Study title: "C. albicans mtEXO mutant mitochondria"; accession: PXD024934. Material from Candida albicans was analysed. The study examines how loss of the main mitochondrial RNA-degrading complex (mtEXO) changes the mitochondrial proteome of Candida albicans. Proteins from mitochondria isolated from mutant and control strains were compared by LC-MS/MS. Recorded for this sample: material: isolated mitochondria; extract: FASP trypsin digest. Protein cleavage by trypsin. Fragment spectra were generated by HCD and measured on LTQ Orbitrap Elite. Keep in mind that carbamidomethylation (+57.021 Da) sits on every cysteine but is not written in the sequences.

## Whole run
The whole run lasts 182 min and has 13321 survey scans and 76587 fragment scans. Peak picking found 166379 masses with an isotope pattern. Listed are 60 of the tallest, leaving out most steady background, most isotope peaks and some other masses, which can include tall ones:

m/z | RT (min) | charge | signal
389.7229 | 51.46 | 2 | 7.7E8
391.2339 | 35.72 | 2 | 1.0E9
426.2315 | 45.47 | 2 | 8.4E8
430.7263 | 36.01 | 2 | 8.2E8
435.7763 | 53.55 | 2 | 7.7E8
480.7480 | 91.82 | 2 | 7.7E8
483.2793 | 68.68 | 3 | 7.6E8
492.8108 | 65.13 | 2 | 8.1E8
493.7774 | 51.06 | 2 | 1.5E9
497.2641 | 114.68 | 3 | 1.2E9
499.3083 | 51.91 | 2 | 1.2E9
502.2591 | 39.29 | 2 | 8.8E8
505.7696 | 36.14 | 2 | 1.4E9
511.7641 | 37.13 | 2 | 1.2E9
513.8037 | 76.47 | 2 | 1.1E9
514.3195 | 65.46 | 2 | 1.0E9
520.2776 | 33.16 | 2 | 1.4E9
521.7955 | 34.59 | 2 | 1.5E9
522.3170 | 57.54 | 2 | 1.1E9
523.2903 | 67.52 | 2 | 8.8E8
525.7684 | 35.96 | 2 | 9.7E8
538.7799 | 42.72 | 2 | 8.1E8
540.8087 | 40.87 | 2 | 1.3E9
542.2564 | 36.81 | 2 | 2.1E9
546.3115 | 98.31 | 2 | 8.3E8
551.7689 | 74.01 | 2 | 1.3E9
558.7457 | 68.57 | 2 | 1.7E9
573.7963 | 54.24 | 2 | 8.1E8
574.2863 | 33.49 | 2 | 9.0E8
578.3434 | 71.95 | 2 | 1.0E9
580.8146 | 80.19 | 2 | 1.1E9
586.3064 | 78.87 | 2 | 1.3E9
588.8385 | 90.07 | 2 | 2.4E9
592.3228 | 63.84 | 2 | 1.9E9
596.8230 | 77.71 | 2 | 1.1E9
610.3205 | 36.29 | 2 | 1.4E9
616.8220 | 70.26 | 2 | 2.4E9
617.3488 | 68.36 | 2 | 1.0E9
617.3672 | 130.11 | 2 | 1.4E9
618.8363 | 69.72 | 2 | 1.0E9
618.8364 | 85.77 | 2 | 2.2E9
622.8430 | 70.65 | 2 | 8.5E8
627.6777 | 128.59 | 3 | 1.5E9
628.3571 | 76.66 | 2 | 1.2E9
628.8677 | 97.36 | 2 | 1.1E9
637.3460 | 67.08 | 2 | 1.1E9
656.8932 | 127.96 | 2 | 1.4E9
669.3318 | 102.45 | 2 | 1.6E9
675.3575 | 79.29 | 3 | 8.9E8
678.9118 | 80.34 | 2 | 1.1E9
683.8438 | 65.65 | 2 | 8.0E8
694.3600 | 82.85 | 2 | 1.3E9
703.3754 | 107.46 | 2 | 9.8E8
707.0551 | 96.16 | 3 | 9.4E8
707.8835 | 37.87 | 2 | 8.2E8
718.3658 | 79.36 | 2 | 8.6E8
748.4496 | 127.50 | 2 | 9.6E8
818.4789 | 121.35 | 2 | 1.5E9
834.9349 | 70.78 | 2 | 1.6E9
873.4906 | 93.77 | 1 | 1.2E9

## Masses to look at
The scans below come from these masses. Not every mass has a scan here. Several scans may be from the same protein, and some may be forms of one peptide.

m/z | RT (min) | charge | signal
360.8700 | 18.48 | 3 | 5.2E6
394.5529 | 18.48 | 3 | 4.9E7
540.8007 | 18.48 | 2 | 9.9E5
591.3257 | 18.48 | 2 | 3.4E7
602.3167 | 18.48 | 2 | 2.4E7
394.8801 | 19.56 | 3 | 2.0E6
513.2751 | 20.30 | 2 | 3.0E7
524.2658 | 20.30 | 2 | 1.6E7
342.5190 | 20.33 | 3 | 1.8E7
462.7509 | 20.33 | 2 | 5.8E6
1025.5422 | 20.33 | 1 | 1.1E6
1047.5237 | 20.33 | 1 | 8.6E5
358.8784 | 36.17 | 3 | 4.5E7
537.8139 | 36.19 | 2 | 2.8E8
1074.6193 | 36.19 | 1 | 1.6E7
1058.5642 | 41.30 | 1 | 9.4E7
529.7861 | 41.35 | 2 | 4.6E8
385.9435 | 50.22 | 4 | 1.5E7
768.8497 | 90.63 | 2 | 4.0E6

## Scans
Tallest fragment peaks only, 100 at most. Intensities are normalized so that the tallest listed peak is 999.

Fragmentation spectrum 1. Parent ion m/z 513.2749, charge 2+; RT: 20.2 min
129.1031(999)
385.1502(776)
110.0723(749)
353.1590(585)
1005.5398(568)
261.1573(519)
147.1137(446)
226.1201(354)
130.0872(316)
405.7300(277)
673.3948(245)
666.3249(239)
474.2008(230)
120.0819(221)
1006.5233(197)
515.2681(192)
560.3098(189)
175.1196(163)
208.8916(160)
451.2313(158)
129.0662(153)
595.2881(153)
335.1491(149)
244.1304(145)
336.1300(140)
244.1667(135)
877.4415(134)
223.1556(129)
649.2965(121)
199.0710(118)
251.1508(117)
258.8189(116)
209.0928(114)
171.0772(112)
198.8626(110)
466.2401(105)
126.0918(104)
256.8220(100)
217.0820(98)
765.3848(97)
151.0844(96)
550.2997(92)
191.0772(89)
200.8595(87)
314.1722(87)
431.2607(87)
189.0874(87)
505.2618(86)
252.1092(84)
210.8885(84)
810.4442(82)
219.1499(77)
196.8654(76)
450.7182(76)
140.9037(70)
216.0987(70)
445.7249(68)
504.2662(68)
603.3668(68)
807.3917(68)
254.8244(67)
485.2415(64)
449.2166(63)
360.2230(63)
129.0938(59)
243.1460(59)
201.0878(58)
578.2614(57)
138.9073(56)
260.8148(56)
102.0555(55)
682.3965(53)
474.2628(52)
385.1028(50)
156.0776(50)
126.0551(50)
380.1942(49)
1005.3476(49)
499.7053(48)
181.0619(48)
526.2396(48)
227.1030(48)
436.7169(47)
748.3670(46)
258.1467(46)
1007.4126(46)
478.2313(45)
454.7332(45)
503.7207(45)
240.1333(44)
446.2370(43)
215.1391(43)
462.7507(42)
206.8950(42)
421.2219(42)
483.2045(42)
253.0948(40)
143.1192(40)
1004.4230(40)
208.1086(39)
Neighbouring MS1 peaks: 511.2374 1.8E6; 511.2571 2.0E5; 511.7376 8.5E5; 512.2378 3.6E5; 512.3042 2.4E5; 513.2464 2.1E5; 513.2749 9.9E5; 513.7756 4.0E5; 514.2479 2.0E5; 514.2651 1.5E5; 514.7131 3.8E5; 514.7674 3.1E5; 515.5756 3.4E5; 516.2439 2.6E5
Matched peaks:
  147.1137 y1
  261.1573 y2
  360.2230 y3
  431.2607 y4
  560.3098 y5
  673.3948 y6
  810.4442 y7
  405.7300 y7 2+
  462.7507 y8 2+
  216.0987 b2
  353.1590 b3
  466.2401 b4
  595.2881 b5
  666.3249 b6
  765.3848 b7
  129.1031 y1-H2O
  130.0872 y1-NH3
  243.1460 y2-H2O
  244.1304 y2-NH3
  199.0710 b2-NH3
  335.1491 b3-H2O
  336.1300 b3-NH3
  449.2166 b4-NH3
  578.2614 b5-NH3
  649.2965 b6-NH3
  748.3670 b7-NH3
  504.2662 precursor-H2O 2+
  314.1722 IEA internal
  380.1942 HIE internal
  451.2313 HIEA internal
  102.0555 immonium E
  110.0723 immonium H
Peptide candidates:
1) TNHIEAVNK (near certain)
From: ATP synthase subunit 4 (ATP4, Q59ZE0)

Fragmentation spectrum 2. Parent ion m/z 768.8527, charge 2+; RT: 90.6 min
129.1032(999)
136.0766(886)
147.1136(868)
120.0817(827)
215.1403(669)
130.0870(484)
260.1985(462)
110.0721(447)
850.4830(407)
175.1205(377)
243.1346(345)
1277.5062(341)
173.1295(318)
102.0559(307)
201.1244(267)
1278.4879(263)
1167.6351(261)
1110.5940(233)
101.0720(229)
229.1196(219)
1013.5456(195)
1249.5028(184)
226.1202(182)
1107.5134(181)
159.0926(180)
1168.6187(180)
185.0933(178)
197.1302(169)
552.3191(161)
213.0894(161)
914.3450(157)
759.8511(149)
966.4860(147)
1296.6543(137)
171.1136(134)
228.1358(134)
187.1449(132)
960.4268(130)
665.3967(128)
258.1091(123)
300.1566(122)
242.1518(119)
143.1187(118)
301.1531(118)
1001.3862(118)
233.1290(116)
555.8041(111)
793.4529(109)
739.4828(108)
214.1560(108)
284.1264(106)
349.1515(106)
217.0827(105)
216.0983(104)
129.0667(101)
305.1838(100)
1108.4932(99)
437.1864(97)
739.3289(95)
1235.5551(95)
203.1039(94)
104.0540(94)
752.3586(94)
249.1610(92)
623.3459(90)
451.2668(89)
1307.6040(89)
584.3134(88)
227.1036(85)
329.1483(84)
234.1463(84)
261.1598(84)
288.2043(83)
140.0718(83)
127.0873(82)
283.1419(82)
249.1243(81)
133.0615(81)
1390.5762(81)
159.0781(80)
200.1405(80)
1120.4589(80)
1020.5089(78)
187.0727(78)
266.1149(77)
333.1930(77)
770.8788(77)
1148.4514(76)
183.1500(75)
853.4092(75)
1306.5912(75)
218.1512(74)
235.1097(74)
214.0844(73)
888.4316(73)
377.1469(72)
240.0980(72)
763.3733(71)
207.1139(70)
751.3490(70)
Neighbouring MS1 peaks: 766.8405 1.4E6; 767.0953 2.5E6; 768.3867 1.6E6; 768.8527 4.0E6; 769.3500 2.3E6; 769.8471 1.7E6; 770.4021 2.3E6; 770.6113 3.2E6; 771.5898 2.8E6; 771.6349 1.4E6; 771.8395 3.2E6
Matched peaks:
  147.1136 y1
  260.1985 y2
  623.3459 y5
  960.4268 y8
  1107.5134 y9
  1235.5551 y10
  1306.5912 y11
  914.3450 b8
  1001.3862 b9
  1148.4514 b10
  1277.5062 b11
  1390.5762 b12
  129.1032 y1-H2O
  130.0870 y1-NH3
  213.0894 b2-H2O
  284.1264 b3-H2O
  102.0559 a1
  203.1039 a2
  1120.4589 a10
  1249.5028 a11
  759.8511 precursor-H2O 2+
  283.1419 TAQ-H2O internal
  301.1531 TAQ internal
  101.0720 immonium Q
  120.0817 immonium F
  1307.6040 y11 isotope
Peptide candidates:
1) ETAQFEADSFELK and a sodium ion in place of a proton (+21.982 Da), position not fixed by the fragments (very likely)
From: ATP synthase subunit 4 (ATP4, Q59ZE0)

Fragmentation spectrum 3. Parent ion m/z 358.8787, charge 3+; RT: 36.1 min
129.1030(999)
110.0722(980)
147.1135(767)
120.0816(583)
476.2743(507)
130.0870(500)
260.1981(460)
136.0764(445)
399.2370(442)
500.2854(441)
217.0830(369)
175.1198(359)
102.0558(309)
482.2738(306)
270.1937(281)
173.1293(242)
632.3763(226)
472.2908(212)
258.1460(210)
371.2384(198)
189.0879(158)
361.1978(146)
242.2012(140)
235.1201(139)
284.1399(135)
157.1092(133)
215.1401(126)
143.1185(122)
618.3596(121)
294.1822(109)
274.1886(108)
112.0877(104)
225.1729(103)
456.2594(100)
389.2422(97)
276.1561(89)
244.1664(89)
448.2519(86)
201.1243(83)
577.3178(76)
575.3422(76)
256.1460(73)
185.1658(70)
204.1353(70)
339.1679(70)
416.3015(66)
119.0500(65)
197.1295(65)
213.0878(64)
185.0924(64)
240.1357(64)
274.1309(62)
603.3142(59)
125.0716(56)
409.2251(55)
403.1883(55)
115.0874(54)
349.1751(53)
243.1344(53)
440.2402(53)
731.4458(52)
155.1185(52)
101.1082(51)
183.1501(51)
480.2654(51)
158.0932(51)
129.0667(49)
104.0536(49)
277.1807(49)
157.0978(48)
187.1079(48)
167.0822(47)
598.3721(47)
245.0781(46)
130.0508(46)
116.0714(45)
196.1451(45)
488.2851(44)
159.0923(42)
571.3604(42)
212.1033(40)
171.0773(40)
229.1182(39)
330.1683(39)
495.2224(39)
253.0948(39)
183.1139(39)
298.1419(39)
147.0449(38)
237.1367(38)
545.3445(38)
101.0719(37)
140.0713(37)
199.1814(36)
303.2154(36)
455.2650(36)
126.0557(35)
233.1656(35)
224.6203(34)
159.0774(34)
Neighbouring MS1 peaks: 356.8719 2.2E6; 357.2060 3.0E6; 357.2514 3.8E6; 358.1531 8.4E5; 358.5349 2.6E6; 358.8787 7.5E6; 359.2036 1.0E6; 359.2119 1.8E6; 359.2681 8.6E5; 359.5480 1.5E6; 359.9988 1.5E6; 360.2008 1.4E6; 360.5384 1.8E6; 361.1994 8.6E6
Matched peaks:
  147.1135 y1
  260.1981 y2
  389.2422 y3
  476.2743 y4
  575.3422 y5
  270.1937 b2
  399.2370 b3
  500.2854 b4
  129.1030 y1-H2O
  130.0870 y1-NH3
  482.2738 b4-H2O
  242.2012 a2
  371.2384 a3
  472.2908 a4
  330.1683 ETV internal
  101.1082 immonium K
  102.0558 immonium E
  112.0877 immonium R-NH3
Peptide candidates:
1) RIETVSELK (near certain)
From: ATP synthase subunit 4 (ATP4, Q59ZE0)

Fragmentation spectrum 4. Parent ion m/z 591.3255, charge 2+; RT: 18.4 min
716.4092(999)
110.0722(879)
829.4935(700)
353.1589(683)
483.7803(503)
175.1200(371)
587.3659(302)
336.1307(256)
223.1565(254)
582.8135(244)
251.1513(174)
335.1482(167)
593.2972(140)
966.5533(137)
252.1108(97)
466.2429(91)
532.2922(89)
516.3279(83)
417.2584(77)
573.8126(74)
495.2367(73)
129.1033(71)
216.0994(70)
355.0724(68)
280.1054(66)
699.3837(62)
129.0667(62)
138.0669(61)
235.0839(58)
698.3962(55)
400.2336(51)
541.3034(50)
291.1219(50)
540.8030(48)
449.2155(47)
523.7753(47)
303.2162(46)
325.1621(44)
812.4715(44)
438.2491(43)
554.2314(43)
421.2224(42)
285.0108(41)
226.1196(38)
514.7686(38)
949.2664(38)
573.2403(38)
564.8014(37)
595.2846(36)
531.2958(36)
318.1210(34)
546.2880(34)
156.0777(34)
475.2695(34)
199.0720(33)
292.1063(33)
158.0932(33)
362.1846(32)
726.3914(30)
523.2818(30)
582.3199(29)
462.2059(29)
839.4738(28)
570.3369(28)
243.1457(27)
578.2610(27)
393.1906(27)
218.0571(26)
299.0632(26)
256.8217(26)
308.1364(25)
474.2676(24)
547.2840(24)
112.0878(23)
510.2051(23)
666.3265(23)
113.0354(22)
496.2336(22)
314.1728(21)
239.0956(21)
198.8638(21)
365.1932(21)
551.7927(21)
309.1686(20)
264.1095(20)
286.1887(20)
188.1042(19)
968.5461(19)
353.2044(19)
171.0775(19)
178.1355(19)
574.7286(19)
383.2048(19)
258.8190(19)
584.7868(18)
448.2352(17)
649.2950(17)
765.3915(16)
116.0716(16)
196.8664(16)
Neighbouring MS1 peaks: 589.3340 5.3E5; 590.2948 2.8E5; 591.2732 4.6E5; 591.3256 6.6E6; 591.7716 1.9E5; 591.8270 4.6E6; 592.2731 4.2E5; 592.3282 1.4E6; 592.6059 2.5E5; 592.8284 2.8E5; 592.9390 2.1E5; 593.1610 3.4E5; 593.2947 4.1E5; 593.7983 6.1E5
Compared with scan 1, this peptide measures about 156.10 Da heavier. Shared peaks include scan 1's b2, b3, b4, b5, b6 and b7. Shifted by that mass: that scan's y1 to 303.2162 (y2 here), y2 to 417.2584 (y3 here), y3 to 516.3279 (y4 here), y4 to 587.3659 (y5 here), y5 to 716.4092 (y6 here).
Matched peaks:
  175.1200 y1
  303.2162 y2
  417.2584 y3
  516.3279 y4
  587.3659 y5
  716.4092 y6
  829.4935 y7
  966.5533 y8
  483.7803 y8 2+
  540.8030 y9 2+
  216.0994 b2
  353.1589 b3
  466.2429 b4
  595.2846 b5
  666.3265 b6
  765.3915 b7
  383.2048 b7 2+
  158.0932 y1-NH3
  286.1887 y2-NH3
  400.2336 y3-NH3
  570.3369 y5-NH3
  698.3962 y6-H2O
  699.3837 y6-NH3
  812.4715 y7-NH3
  475.2695 y8-NH3 2+
  532.2922 y9-NH3 2+
  199.0720 b2-NH3
  335.1482 b3-H2O
  336.1307 b3-NH3
  448.2352 b4-H2O
  449.2155 b4-NH3
  578.2610 b5-NH3
  649.2950 b6-NH3
  188.1042 a2
  325.1621 a3
  438.2491 a4
  582.3199 precursor-H2O 2+
  582.8135 precursor-NH3 2+
  223.1565 HI-CO internal
  243.1457 NK internal
  251.1513 HI internal
  252.1108 NH internal
  314.1728 IEA internal
  365.1932 NHI internal
  110.0722 immonium H
  112.0878 immonium R-NH3
  541.3034 y9 2+ isotope
Peptide candidates:
1) TNHIEAVNKR (near certain)
From: ATP synthase subunit 4 (ATP4, Q59ZE0)

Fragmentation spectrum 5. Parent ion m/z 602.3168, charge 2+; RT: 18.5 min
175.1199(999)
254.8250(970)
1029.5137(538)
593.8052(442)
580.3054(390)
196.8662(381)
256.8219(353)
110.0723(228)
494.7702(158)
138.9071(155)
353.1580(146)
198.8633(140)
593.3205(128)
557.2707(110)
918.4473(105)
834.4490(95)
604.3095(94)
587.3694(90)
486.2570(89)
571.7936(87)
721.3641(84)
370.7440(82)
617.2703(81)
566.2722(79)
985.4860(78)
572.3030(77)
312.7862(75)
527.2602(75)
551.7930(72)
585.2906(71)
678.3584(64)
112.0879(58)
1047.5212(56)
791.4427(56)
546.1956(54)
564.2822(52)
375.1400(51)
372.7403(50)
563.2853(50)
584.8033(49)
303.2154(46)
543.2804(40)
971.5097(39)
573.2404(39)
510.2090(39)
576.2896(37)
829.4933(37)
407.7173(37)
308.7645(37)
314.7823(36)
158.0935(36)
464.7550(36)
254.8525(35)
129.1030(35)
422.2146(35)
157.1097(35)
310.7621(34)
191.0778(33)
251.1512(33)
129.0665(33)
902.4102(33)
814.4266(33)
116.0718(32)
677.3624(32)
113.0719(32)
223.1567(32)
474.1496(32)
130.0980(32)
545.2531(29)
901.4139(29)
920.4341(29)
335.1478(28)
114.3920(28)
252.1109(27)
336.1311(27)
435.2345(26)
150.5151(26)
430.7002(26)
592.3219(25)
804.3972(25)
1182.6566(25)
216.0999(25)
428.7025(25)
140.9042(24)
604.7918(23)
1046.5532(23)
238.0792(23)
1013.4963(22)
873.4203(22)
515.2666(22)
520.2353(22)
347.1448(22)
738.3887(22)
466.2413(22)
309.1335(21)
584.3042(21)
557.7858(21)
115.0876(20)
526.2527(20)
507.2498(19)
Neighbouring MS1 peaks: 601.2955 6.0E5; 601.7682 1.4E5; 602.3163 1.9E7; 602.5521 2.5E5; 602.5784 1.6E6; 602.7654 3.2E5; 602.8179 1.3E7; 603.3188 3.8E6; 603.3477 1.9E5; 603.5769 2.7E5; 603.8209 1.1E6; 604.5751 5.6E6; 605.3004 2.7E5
Relative to scan 4, this peptide measures about 21.98 Da heavier. Shared peaks include scan 4's b2, b3, b4, y1, y2 and y5. Moved by the same mass, divided by the ion's charge: that scan's b5 to 617.2703, y6 to 738.3887, y8 2+ to 494.7702, y9 2+ to 551.7930.
Matched peaks:
  175.1199 y1
  303.2154 y2
  587.3694 y5
  738.3887 y6
  494.7702 y8 2+
  551.7930 y9 2+
  216.0999 b2
  353.1580 b3
  466.2413 b4
  617.2703 b5
  309.1335 b5 2+
  901.4139 b8
  1029.5137 b9
  515.2666 b9 2+
  157.1097 y1-H2O
  158.0935 y1-NH3
  721.3641 y6-NH3
  834.4490 y7-NH3
  971.5097 y8-NH3
  486.2570 y8-NH3 2+
  543.2804 y9-NH3 2+
  335.1478 b3-H2O
  336.1311 b3-NH3
  873.4203 a8
  593.8052 precursor-NH3 2+
  110.0723 immonium H
  112.0879 immonium R-NH3
  902.4102 b8 isotope
Peptide candidates:
1) TNHIEAVNKR with a sodium ion in place of a proton (+21.982 Da) (unlocalised) (very likely)
From: ATP synthase subunit 4 (ATP4, Q59ZE0)

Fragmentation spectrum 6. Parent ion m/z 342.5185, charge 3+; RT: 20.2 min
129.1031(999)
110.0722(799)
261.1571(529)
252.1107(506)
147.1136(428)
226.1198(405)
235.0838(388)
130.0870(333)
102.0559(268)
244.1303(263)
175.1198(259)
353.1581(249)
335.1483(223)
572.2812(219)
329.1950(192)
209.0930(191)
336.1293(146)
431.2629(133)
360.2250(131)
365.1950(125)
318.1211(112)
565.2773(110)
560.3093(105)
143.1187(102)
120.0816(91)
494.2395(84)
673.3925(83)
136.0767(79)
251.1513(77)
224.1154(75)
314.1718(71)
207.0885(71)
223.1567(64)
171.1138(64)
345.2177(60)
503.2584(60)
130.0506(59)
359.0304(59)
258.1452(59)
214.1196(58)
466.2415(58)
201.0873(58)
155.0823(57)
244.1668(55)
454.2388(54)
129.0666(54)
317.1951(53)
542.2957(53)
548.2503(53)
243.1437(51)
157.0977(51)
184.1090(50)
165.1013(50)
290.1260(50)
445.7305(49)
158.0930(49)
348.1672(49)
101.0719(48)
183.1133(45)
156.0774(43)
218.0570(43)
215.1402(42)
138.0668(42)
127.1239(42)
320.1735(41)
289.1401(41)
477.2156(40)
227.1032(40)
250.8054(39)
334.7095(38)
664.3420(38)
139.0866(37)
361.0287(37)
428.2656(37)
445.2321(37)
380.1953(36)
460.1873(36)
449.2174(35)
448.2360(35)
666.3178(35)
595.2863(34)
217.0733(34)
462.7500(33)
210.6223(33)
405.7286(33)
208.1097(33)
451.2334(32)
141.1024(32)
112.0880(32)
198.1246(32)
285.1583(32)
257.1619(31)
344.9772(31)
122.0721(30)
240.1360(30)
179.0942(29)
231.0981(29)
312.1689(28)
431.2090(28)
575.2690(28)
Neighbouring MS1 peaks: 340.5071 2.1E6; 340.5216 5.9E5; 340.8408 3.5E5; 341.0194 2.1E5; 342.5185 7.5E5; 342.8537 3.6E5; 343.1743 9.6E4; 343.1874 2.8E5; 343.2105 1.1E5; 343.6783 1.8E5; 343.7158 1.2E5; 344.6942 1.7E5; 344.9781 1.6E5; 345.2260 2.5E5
The same neutral mass as scan 1, in a different charge state and at about the same time. Shared peaks include scan 1's y1, y2, y3, y4, y5, y6, y7 2+ and y8 2+.
Matched peaks:
  147.1136 y1
  261.1571 y2
  360.2250 y3
  431.2629 y4
  560.3093 y5
  673.3925 y6
  405.7286 y7 2+
  462.7500 y8 2+
  353.1581 b3
  466.2415 b4
  595.2863 b5
  666.3178 b6
  129.1031 y1-H2O
  130.0870 y1-NH3
  243.1437 y2-H2O
  244.1303 y2-NH3
  542.2957 y5-H2O
  454.2388 y8-NH3 2+
  335.1483 b3-H2O
  336.1293 b3-NH3
  448.2360 b4-H2O
  449.2174 b4-NH3
  289.1401 b5-H2O 2+
  285.1583 AVN internal
  314.1718 IEA internal
  365.1950 NHI internal
  380.1953 HIE internal
  451.2334 HIEA internal
  494.2395 NHIE internal
  102.0559 immonium E
  110.0722 immonium H
Peptide candidates:
1) TNHIEAVNK (near certain)
From: ATP synthase subunit 4 (ATP4, Q59ZE0)

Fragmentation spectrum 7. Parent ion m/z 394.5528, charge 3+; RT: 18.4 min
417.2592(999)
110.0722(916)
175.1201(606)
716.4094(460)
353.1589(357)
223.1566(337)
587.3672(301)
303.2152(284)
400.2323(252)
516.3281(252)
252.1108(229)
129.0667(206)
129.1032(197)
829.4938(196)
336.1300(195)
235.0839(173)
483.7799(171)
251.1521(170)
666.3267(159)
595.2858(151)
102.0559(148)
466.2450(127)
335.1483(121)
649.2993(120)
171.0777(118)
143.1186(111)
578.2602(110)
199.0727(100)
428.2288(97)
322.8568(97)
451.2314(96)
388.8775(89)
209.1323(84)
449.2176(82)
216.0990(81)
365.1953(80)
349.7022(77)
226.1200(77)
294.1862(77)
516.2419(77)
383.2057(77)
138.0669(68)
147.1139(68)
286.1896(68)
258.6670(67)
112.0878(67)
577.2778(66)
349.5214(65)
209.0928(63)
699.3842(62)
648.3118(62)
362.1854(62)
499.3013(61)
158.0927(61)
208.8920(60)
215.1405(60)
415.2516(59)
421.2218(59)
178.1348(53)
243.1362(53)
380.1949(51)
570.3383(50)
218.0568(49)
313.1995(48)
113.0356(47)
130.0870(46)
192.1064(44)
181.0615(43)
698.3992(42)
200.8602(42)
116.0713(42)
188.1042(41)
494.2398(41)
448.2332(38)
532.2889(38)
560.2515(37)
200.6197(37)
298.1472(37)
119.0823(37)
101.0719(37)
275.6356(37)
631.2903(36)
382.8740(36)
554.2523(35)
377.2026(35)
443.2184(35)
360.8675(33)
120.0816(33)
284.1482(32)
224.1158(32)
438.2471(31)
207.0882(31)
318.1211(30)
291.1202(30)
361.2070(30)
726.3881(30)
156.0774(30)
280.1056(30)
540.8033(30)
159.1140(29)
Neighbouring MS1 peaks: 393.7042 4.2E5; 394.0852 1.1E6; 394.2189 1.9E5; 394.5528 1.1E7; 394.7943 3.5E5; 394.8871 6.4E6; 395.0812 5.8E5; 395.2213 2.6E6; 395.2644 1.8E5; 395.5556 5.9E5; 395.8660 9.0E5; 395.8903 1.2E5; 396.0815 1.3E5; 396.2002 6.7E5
Same neutral mass as scan 4, in a different charge state and at about the same time. The peaks in common include scan 4's y2, y3, y4, y5, y6, y7, y8 2+ and y9 2+.
Matched peaks:
  175.1201 y1
  303.2152 y2
  417.2592 y3
  209.1323 y3 2+
  516.3281 y4
  258.6670 y4 2+
  587.3672 y5
  294.1862 y5 2+
  716.4094 y6
  829.4938 y7
  415.2516 y7 2+
  483.7799 y8 2+
  322.8568 y8 3+
  540.8033 y9 2+
  360.8675 y9 3+
  216.0990 b2
  353.1589 b3
  466.2450 b4
  595.2858 b5
  298.1472 b5 2+
  666.3267 b6
  158.0927 y1-NH3
  286.1896 y2-NH3
  400.2323 y3-NH3
  200.6197 y3-NH3 2+
  499.3013 y4-NH3
  570.3383 y5-NH3
  698.3992 y6-H2O
  699.3842 y6-NH3
  349.7022 y6-H2O 2+
  532.2889 y9-NH3 2+
  199.0727 b2-NH3
  335.1483 b3-H2O
  336.1300 b3-NH3
  448.2332 b4-H2O
  449.2176 b4-NH3
  577.2778 b5-H2O
  578.2602 b5-NH3
  648.3118 b6-H2O
  649.2993 b6-NH3
  188.1042 a2
  438.2471 a4
  388.8775 precursor-NH3 3+
  215.1405 IE-CO internal
  223.1566 HI-CO internal
  224.1158 NH-CO internal
  243.1362 IE internal
  251.1521 HI internal
  252.1108 NH internal
  362.1854 HIE-H2O internal
  365.1953 NHI internal
  380.1949 HIE internal
  451.2314 HIEA internal
  494.2398 NHIE internal
  102.0559 immonium E
  110.0722 immonium H
  112.0878 immonium R-NH3
Peptide candidates:
1) TNHIEAVNKR (near certain)
From: ATP synthase subunit 4 (ATP4, Q59ZE0)

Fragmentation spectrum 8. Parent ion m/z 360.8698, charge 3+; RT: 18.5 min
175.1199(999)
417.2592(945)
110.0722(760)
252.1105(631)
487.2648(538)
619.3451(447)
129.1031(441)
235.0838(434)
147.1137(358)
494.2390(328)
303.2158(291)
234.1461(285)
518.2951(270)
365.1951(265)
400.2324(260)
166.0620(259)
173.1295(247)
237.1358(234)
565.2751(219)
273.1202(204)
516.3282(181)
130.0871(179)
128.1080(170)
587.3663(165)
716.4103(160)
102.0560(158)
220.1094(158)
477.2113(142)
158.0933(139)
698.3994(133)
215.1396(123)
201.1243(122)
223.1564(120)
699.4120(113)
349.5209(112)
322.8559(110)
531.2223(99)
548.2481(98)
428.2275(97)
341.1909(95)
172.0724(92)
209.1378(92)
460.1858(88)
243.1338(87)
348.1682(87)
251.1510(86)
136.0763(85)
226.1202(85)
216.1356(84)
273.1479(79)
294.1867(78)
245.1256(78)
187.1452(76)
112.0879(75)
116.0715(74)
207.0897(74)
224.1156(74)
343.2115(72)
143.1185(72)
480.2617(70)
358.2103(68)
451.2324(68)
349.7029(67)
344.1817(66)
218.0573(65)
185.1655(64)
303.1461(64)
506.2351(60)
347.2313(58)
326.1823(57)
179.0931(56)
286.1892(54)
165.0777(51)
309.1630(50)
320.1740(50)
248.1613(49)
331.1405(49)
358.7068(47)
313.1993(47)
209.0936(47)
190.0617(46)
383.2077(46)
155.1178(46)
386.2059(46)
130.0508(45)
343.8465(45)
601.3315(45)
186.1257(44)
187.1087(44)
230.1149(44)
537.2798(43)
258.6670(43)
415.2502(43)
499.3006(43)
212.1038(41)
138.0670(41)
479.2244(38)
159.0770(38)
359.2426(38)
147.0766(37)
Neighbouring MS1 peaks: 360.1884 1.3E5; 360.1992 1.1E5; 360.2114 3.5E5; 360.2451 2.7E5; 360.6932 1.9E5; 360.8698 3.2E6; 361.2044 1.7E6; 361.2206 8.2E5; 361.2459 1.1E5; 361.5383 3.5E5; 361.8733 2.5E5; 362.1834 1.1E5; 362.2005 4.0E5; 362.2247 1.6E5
Relative to scan 4, this peptide measures about 101.05 Da lighter. The two peak together, so the shorter may have broken off the longer in the ion source. Shared peaks include scan 4's y1, y2, y3, y4, y5 and y6. Moved by the same mass: that scan's b3 to 252.1105 (b2 here), b4 to 365.1951 (b3 here), b5 to 494.2390 (b4 here), b6 to 565.2751 (b5 here).
Matched peaks:
  175.1199 y1
  303.2158 y2
  417.2592 y3
  516.3282 y4
  258.6670 y4 2+
  587.3663 y5
  294.1867 y5 2+
  716.4103 y6
  358.7068 y6 2+
  415.2502 y7 2+
  322.8559 y8 3+
  252.1105 b2
  365.1951 b3
  494.2390 b4
  565.2751 b5
  158.0933 y1-NH3
  286.1892 y2-NH3
  400.2324 y3-NH3
  499.3006 y4-NH3
  698.3994 y6-H2O
  349.7029 y6-H2O 2+
  235.0838 b2-NH3
  348.1682 b3-NH3
  477.2113 b4-NH3
  548.2481 b5-NH3
  224.1156 a2
  537.2798 a5
  215.1396 IE-CO internal
  223.1564 HI-CO internal
  243.1338 IE internal
  251.1510 HI internal
  451.2324 HIEA internal
  102.0560 immonium E
  110.0722 immonium H
  112.0879 immonium R-NH3
Peptide candidates:
1) NHIEAVNKR (near certain)
From: ATP synthase subunit 4 (ATP4, Q59ZE0)

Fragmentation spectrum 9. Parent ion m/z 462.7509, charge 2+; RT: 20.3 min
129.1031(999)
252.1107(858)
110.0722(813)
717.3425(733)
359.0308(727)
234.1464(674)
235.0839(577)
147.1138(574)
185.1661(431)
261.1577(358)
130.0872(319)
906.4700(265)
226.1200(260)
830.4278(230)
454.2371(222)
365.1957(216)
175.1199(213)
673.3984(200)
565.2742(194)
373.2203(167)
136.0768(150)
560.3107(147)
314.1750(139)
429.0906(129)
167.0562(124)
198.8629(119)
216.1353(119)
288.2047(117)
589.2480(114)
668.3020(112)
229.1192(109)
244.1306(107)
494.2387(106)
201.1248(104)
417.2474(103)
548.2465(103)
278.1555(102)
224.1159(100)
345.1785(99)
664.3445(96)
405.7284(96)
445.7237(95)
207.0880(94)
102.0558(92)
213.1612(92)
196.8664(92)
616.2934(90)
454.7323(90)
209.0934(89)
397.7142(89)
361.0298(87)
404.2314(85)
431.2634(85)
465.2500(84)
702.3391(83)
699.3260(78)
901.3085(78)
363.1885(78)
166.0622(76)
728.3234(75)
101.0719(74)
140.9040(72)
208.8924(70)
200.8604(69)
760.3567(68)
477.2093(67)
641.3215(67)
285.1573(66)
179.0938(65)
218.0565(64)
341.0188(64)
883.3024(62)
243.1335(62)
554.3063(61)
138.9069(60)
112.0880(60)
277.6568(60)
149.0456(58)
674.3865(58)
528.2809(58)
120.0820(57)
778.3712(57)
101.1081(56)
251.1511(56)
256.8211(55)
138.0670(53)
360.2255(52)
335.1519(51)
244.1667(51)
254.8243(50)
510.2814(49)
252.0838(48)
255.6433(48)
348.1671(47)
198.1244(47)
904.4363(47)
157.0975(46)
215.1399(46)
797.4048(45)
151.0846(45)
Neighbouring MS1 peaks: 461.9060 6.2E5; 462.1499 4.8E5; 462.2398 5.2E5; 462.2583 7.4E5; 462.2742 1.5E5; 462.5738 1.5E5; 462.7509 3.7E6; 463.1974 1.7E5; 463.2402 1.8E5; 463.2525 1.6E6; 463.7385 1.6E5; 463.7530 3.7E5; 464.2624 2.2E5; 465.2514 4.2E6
Against scan 6, this peptide measures about 101.05 Da lighter. The two peak together, so the shorter may have broken off the longer in the ion source. The peaks in common include scan 6's y1, y2, y3, y4, y5, y6 and y7 2+. Moved by the same mass: that scan's b3 to 252.1107 (b2 here), b4 to 365.1957 (b3 here), b5 to 494.2387 (b4 here), b6 to 565.2742 (b5 here).
Matched peaks:
  147.1138 y1
  261.1577 y2
  360.2255 y3
  431.2634 y4
  216.1353 y4 2+
  560.3107 y5
  673.3984 y6
  405.7284 y7 2+
  252.1107 b2
  365.1957 b3
  494.2387 b4
  565.2742 b5
  664.3445 b6
  129.1031 y1-H2O
  130.0872 y1-NH3
  244.1306 y2-NH3
  235.0839 b2-NH3
  348.1671 b3-NH3
  477.2093 b4-NH3
  548.2465 b5-NH3
  224.1159 a2
  454.2371 precursor-NH3 2+
  285.1573 AVN internal
  314.1750 IEA internal
  101.1081 immonium K
  102.0558 immonium E
  110.0722 immonium H
Peptide candidates:
1) NHIEAVNK (near certain)
From: ATP synthase subunit 4 (ATP4, Q59ZE0)

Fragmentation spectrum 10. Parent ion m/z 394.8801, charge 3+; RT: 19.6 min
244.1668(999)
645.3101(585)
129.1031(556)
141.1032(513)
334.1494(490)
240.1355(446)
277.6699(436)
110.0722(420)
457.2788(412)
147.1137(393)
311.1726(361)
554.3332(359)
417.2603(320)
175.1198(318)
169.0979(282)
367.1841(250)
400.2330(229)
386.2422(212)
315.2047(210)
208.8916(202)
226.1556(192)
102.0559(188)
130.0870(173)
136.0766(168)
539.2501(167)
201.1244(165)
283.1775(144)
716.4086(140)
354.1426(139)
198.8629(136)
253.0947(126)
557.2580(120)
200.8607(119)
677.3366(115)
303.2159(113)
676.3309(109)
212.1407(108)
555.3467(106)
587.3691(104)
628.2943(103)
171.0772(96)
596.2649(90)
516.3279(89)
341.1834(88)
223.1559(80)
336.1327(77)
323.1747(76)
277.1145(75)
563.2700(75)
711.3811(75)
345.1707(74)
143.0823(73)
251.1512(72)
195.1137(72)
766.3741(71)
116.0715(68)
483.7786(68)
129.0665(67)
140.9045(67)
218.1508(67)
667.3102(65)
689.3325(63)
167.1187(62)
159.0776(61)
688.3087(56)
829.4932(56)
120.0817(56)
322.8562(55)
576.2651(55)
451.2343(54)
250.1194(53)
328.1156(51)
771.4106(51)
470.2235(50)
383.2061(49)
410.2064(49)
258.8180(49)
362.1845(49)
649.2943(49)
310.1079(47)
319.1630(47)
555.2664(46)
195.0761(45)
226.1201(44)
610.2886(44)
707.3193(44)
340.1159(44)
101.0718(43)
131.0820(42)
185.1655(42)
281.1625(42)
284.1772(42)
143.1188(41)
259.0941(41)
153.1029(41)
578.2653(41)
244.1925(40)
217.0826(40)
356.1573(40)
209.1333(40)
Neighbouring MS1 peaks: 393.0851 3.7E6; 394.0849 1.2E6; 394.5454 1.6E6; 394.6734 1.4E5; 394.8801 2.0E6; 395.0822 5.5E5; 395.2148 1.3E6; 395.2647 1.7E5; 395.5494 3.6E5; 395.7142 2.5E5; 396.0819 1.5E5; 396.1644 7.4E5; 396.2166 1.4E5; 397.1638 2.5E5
Relative to scan 7, this peptide measures about 0.98 Da heavier. Shared peaks include that scan's y3, y3 2+, y4, y5, y6, y7, y8 2+ and y8 3+. Shifted by that mass: scan 7's b2 to 217.0826, b3 to 354.1426, b5 to 596.2649, b6 to 667.3102.
Matched peaks:
  175.1198 y1
  303.2159 y2
  417.2603 y3
  209.1333 y3 2+
  516.3279 y4
  587.3691 y5
  716.4086 y6
  829.4932 y7
  483.7786 y8 2+
  322.8562 y8 3+
  217.0826 b2
  354.1426 b3
  596.2649 b5
  667.3102 b6
  766.3741 b7
  400.2330 y3-NH3
  336.1327 b3-H2O
  578.2653 b5-H2O
  649.2943 b6-H2O
  451.2343 HIEA internal
  102.0559 immonium E
  110.0722 immonium H
Peptide candidates:
1) TN[Deamidated]HIEAVNKR (near certain)
From: ATP synthase subunit 4 (ATP4, Q59ZE0)

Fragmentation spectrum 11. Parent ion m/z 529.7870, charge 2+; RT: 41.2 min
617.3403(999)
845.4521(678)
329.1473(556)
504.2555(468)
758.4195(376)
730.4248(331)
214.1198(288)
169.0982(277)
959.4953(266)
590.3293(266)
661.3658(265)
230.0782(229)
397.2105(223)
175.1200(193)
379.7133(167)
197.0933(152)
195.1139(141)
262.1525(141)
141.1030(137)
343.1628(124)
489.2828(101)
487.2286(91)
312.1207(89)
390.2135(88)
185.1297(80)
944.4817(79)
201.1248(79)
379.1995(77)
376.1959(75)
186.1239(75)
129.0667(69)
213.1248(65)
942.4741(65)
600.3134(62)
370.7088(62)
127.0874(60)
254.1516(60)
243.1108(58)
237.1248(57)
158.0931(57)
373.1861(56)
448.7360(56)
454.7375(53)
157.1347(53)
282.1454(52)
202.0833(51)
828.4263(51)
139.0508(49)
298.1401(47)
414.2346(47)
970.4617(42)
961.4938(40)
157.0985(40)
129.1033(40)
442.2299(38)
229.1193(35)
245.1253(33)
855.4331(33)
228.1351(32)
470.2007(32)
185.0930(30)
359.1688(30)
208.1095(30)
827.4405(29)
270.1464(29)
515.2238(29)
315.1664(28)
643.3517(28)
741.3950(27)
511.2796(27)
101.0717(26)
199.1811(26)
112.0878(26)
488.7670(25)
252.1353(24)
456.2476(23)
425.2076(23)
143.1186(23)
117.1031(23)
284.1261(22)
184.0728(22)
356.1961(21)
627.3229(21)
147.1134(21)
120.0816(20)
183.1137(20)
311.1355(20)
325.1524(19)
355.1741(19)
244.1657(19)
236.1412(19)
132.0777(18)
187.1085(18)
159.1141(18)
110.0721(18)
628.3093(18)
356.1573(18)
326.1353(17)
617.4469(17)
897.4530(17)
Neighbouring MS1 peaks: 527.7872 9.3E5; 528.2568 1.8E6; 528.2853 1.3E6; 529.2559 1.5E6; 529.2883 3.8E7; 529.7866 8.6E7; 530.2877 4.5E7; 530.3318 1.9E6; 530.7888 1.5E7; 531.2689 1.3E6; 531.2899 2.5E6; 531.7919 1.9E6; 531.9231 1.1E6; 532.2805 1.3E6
Matched peaks:
  175.1200 y1
  262.1525 y2
  390.2135 y3
  504.2555 y4
  617.3403 y5
  730.4248 y6
  845.4521 y7
  959.4953 y8
  214.1198 b2
  329.1473 b3
  442.2299 b4
  158.0931 y1-NH3
  245.1253 y2-NH3
  373.1861 y3-NH3
  487.2286 y4-NH3
  600.3134 y5-NH3
  827.4405 y7-H2O
  828.4263 y7-NH3
  942.4741 y8-NH3
  197.0933 b2-NH3
  311.1355 b3-H2O
  312.1207 b3-NH3
  425.2076 b4-NH3
  186.1239 a2
  414.2346 a4
  201.1248 DI-CO internal
  202.0833 ND-CO internal
  228.1351 LN internal
  229.1193 DI internal
  230.0782 ND internal
  243.1108 NQ internal
  343.1628 NDI internal
  356.1961 LNQ internal
  456.2476 NDIL internal
  101.0717 immonium Q
  112.0878 immonium R-NH3
Peptide candidates:
1) VNDILNQSR (near certain)
From: ATP synthase subunit 4 (ATP4, Q59ZE0)

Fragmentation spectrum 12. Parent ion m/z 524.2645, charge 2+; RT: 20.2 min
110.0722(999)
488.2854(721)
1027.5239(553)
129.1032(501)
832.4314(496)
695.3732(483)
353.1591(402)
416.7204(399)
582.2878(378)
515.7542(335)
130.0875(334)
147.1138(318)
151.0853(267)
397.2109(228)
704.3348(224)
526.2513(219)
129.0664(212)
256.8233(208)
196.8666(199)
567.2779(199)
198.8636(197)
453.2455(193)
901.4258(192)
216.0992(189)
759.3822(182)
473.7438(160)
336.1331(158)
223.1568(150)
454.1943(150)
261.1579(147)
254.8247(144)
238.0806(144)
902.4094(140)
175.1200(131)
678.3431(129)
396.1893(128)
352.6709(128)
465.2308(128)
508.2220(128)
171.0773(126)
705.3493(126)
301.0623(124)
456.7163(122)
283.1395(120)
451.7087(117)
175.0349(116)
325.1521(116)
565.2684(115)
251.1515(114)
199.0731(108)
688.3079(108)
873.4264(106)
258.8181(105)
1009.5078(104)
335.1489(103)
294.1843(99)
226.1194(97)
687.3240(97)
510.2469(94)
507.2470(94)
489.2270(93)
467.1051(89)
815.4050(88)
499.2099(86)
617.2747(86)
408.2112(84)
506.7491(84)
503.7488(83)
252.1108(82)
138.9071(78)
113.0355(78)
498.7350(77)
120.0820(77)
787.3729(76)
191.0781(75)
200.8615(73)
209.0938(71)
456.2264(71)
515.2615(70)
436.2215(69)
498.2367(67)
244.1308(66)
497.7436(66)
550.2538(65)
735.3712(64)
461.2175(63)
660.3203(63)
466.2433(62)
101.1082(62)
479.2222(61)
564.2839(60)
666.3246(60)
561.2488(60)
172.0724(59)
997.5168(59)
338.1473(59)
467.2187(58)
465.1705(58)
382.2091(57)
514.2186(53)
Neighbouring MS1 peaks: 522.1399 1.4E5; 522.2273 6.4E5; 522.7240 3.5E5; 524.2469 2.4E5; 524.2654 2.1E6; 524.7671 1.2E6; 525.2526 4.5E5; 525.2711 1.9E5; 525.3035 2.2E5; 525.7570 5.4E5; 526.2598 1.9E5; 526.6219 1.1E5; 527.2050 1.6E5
Relative to scan 1, this peptide measures about 21.98 Da heavier. Recurring here: scan 1's b2, b3, b4, y1 and y2. Shifted by that mass: that scan's b5 to 617.2747, b6 to 688.3079, b7 to 787.3729, y5 to 582.2878, y6 to 695.3732.
Matched peaks:
  147.1138 y1
  261.1579 y2
  582.2878 y5
  695.3732 y6
  832.4314 y7
  416.7204 y7 2+
  473.7438 y8 2+
  216.0992 b2
  353.1591 b3
  466.2433 b4
  617.2747 b5
  688.3079 b6
  787.3729 b7
  901.4258 b8
  129.1032 y1-H2O
  130.0875 y1-NH3
  244.1308 y2-NH3
  564.2839 y5-H2O
  565.2684 y5-NH3
  283.1395 y5-NH3 2+
  678.3431 y6-NH3
  815.4050 y7-NH3
  408.2112 y7-NH3 2+
  465.2308 y8-NH3 2+
  199.0731 b2-NH3
  335.1489 b3-H2O
  336.1331 b3-NH3
  759.3822 a7
  873.4264 a8
  515.2615 precursor-H2O 2+
  515.7542 precursor-NH3 2+
  101.1082 immonium K
  110.0722 immonium H
Peptide candidates:
1) TNHIEAVNK plus a sodium ion in place of a proton (+21.982 Da), site not determined (very likely)
From: ATP synthase subunit 4 (ATP4, Q59ZE0)

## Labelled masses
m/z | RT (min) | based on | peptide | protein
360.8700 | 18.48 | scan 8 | NHIEAVNKR | ATP4
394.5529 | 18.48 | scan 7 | TNHIEAVNKR | ATP4
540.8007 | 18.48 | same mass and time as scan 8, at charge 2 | NHIEAVNKR | ATP4
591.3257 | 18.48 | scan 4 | TNHIEAVNKR | ATP4
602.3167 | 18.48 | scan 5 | TNHIEAVNKR with a sodium ion in place of a proton (+21.982 Da) (unlocalised) | ATP4
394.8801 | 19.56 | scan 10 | TN[Deamidated]HIEAVNKR | ATP4
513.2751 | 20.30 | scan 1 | TNHIEAVNK | ATP4
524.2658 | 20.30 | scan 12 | TNHIEAVNK plus a sodium ion in place of a proton (+21.982 Da), site not determined | ATP4
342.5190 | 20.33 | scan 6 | TNHIEAVNK | ATP4
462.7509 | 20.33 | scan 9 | NHIEAVNK | ATP4
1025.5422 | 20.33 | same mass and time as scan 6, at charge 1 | TNHIEAVNK | ATP4
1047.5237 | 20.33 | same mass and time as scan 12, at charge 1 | TNHIEAVNK + a sodium ion in place of a proton (+21.982 Da) (site open) | ATP4
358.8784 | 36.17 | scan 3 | RIETVSELK | ATP4
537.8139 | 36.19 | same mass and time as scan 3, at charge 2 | RIETVSELK | ATP4
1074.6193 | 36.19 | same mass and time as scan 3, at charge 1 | RIETVSELK | ATP4
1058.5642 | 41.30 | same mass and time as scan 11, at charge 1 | VNDILNQSR | ATP4
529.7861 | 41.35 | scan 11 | VNDILNQSR | ATP4
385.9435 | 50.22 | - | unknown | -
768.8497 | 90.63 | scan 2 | ETAQFEADSFELK with a sodium ion in place of a proton (+21.982 Da) (unlocalised) | ATP4

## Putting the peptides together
- Scans 1, 2, 3, 4, 5, 6, 7, 8, 9, 10, 11 and 12: 7 peptides of ATP synthase subunit 4 (ATP4, Q59ZE0). These scans cover residues 113-139 and 154-166 of its 233 residues.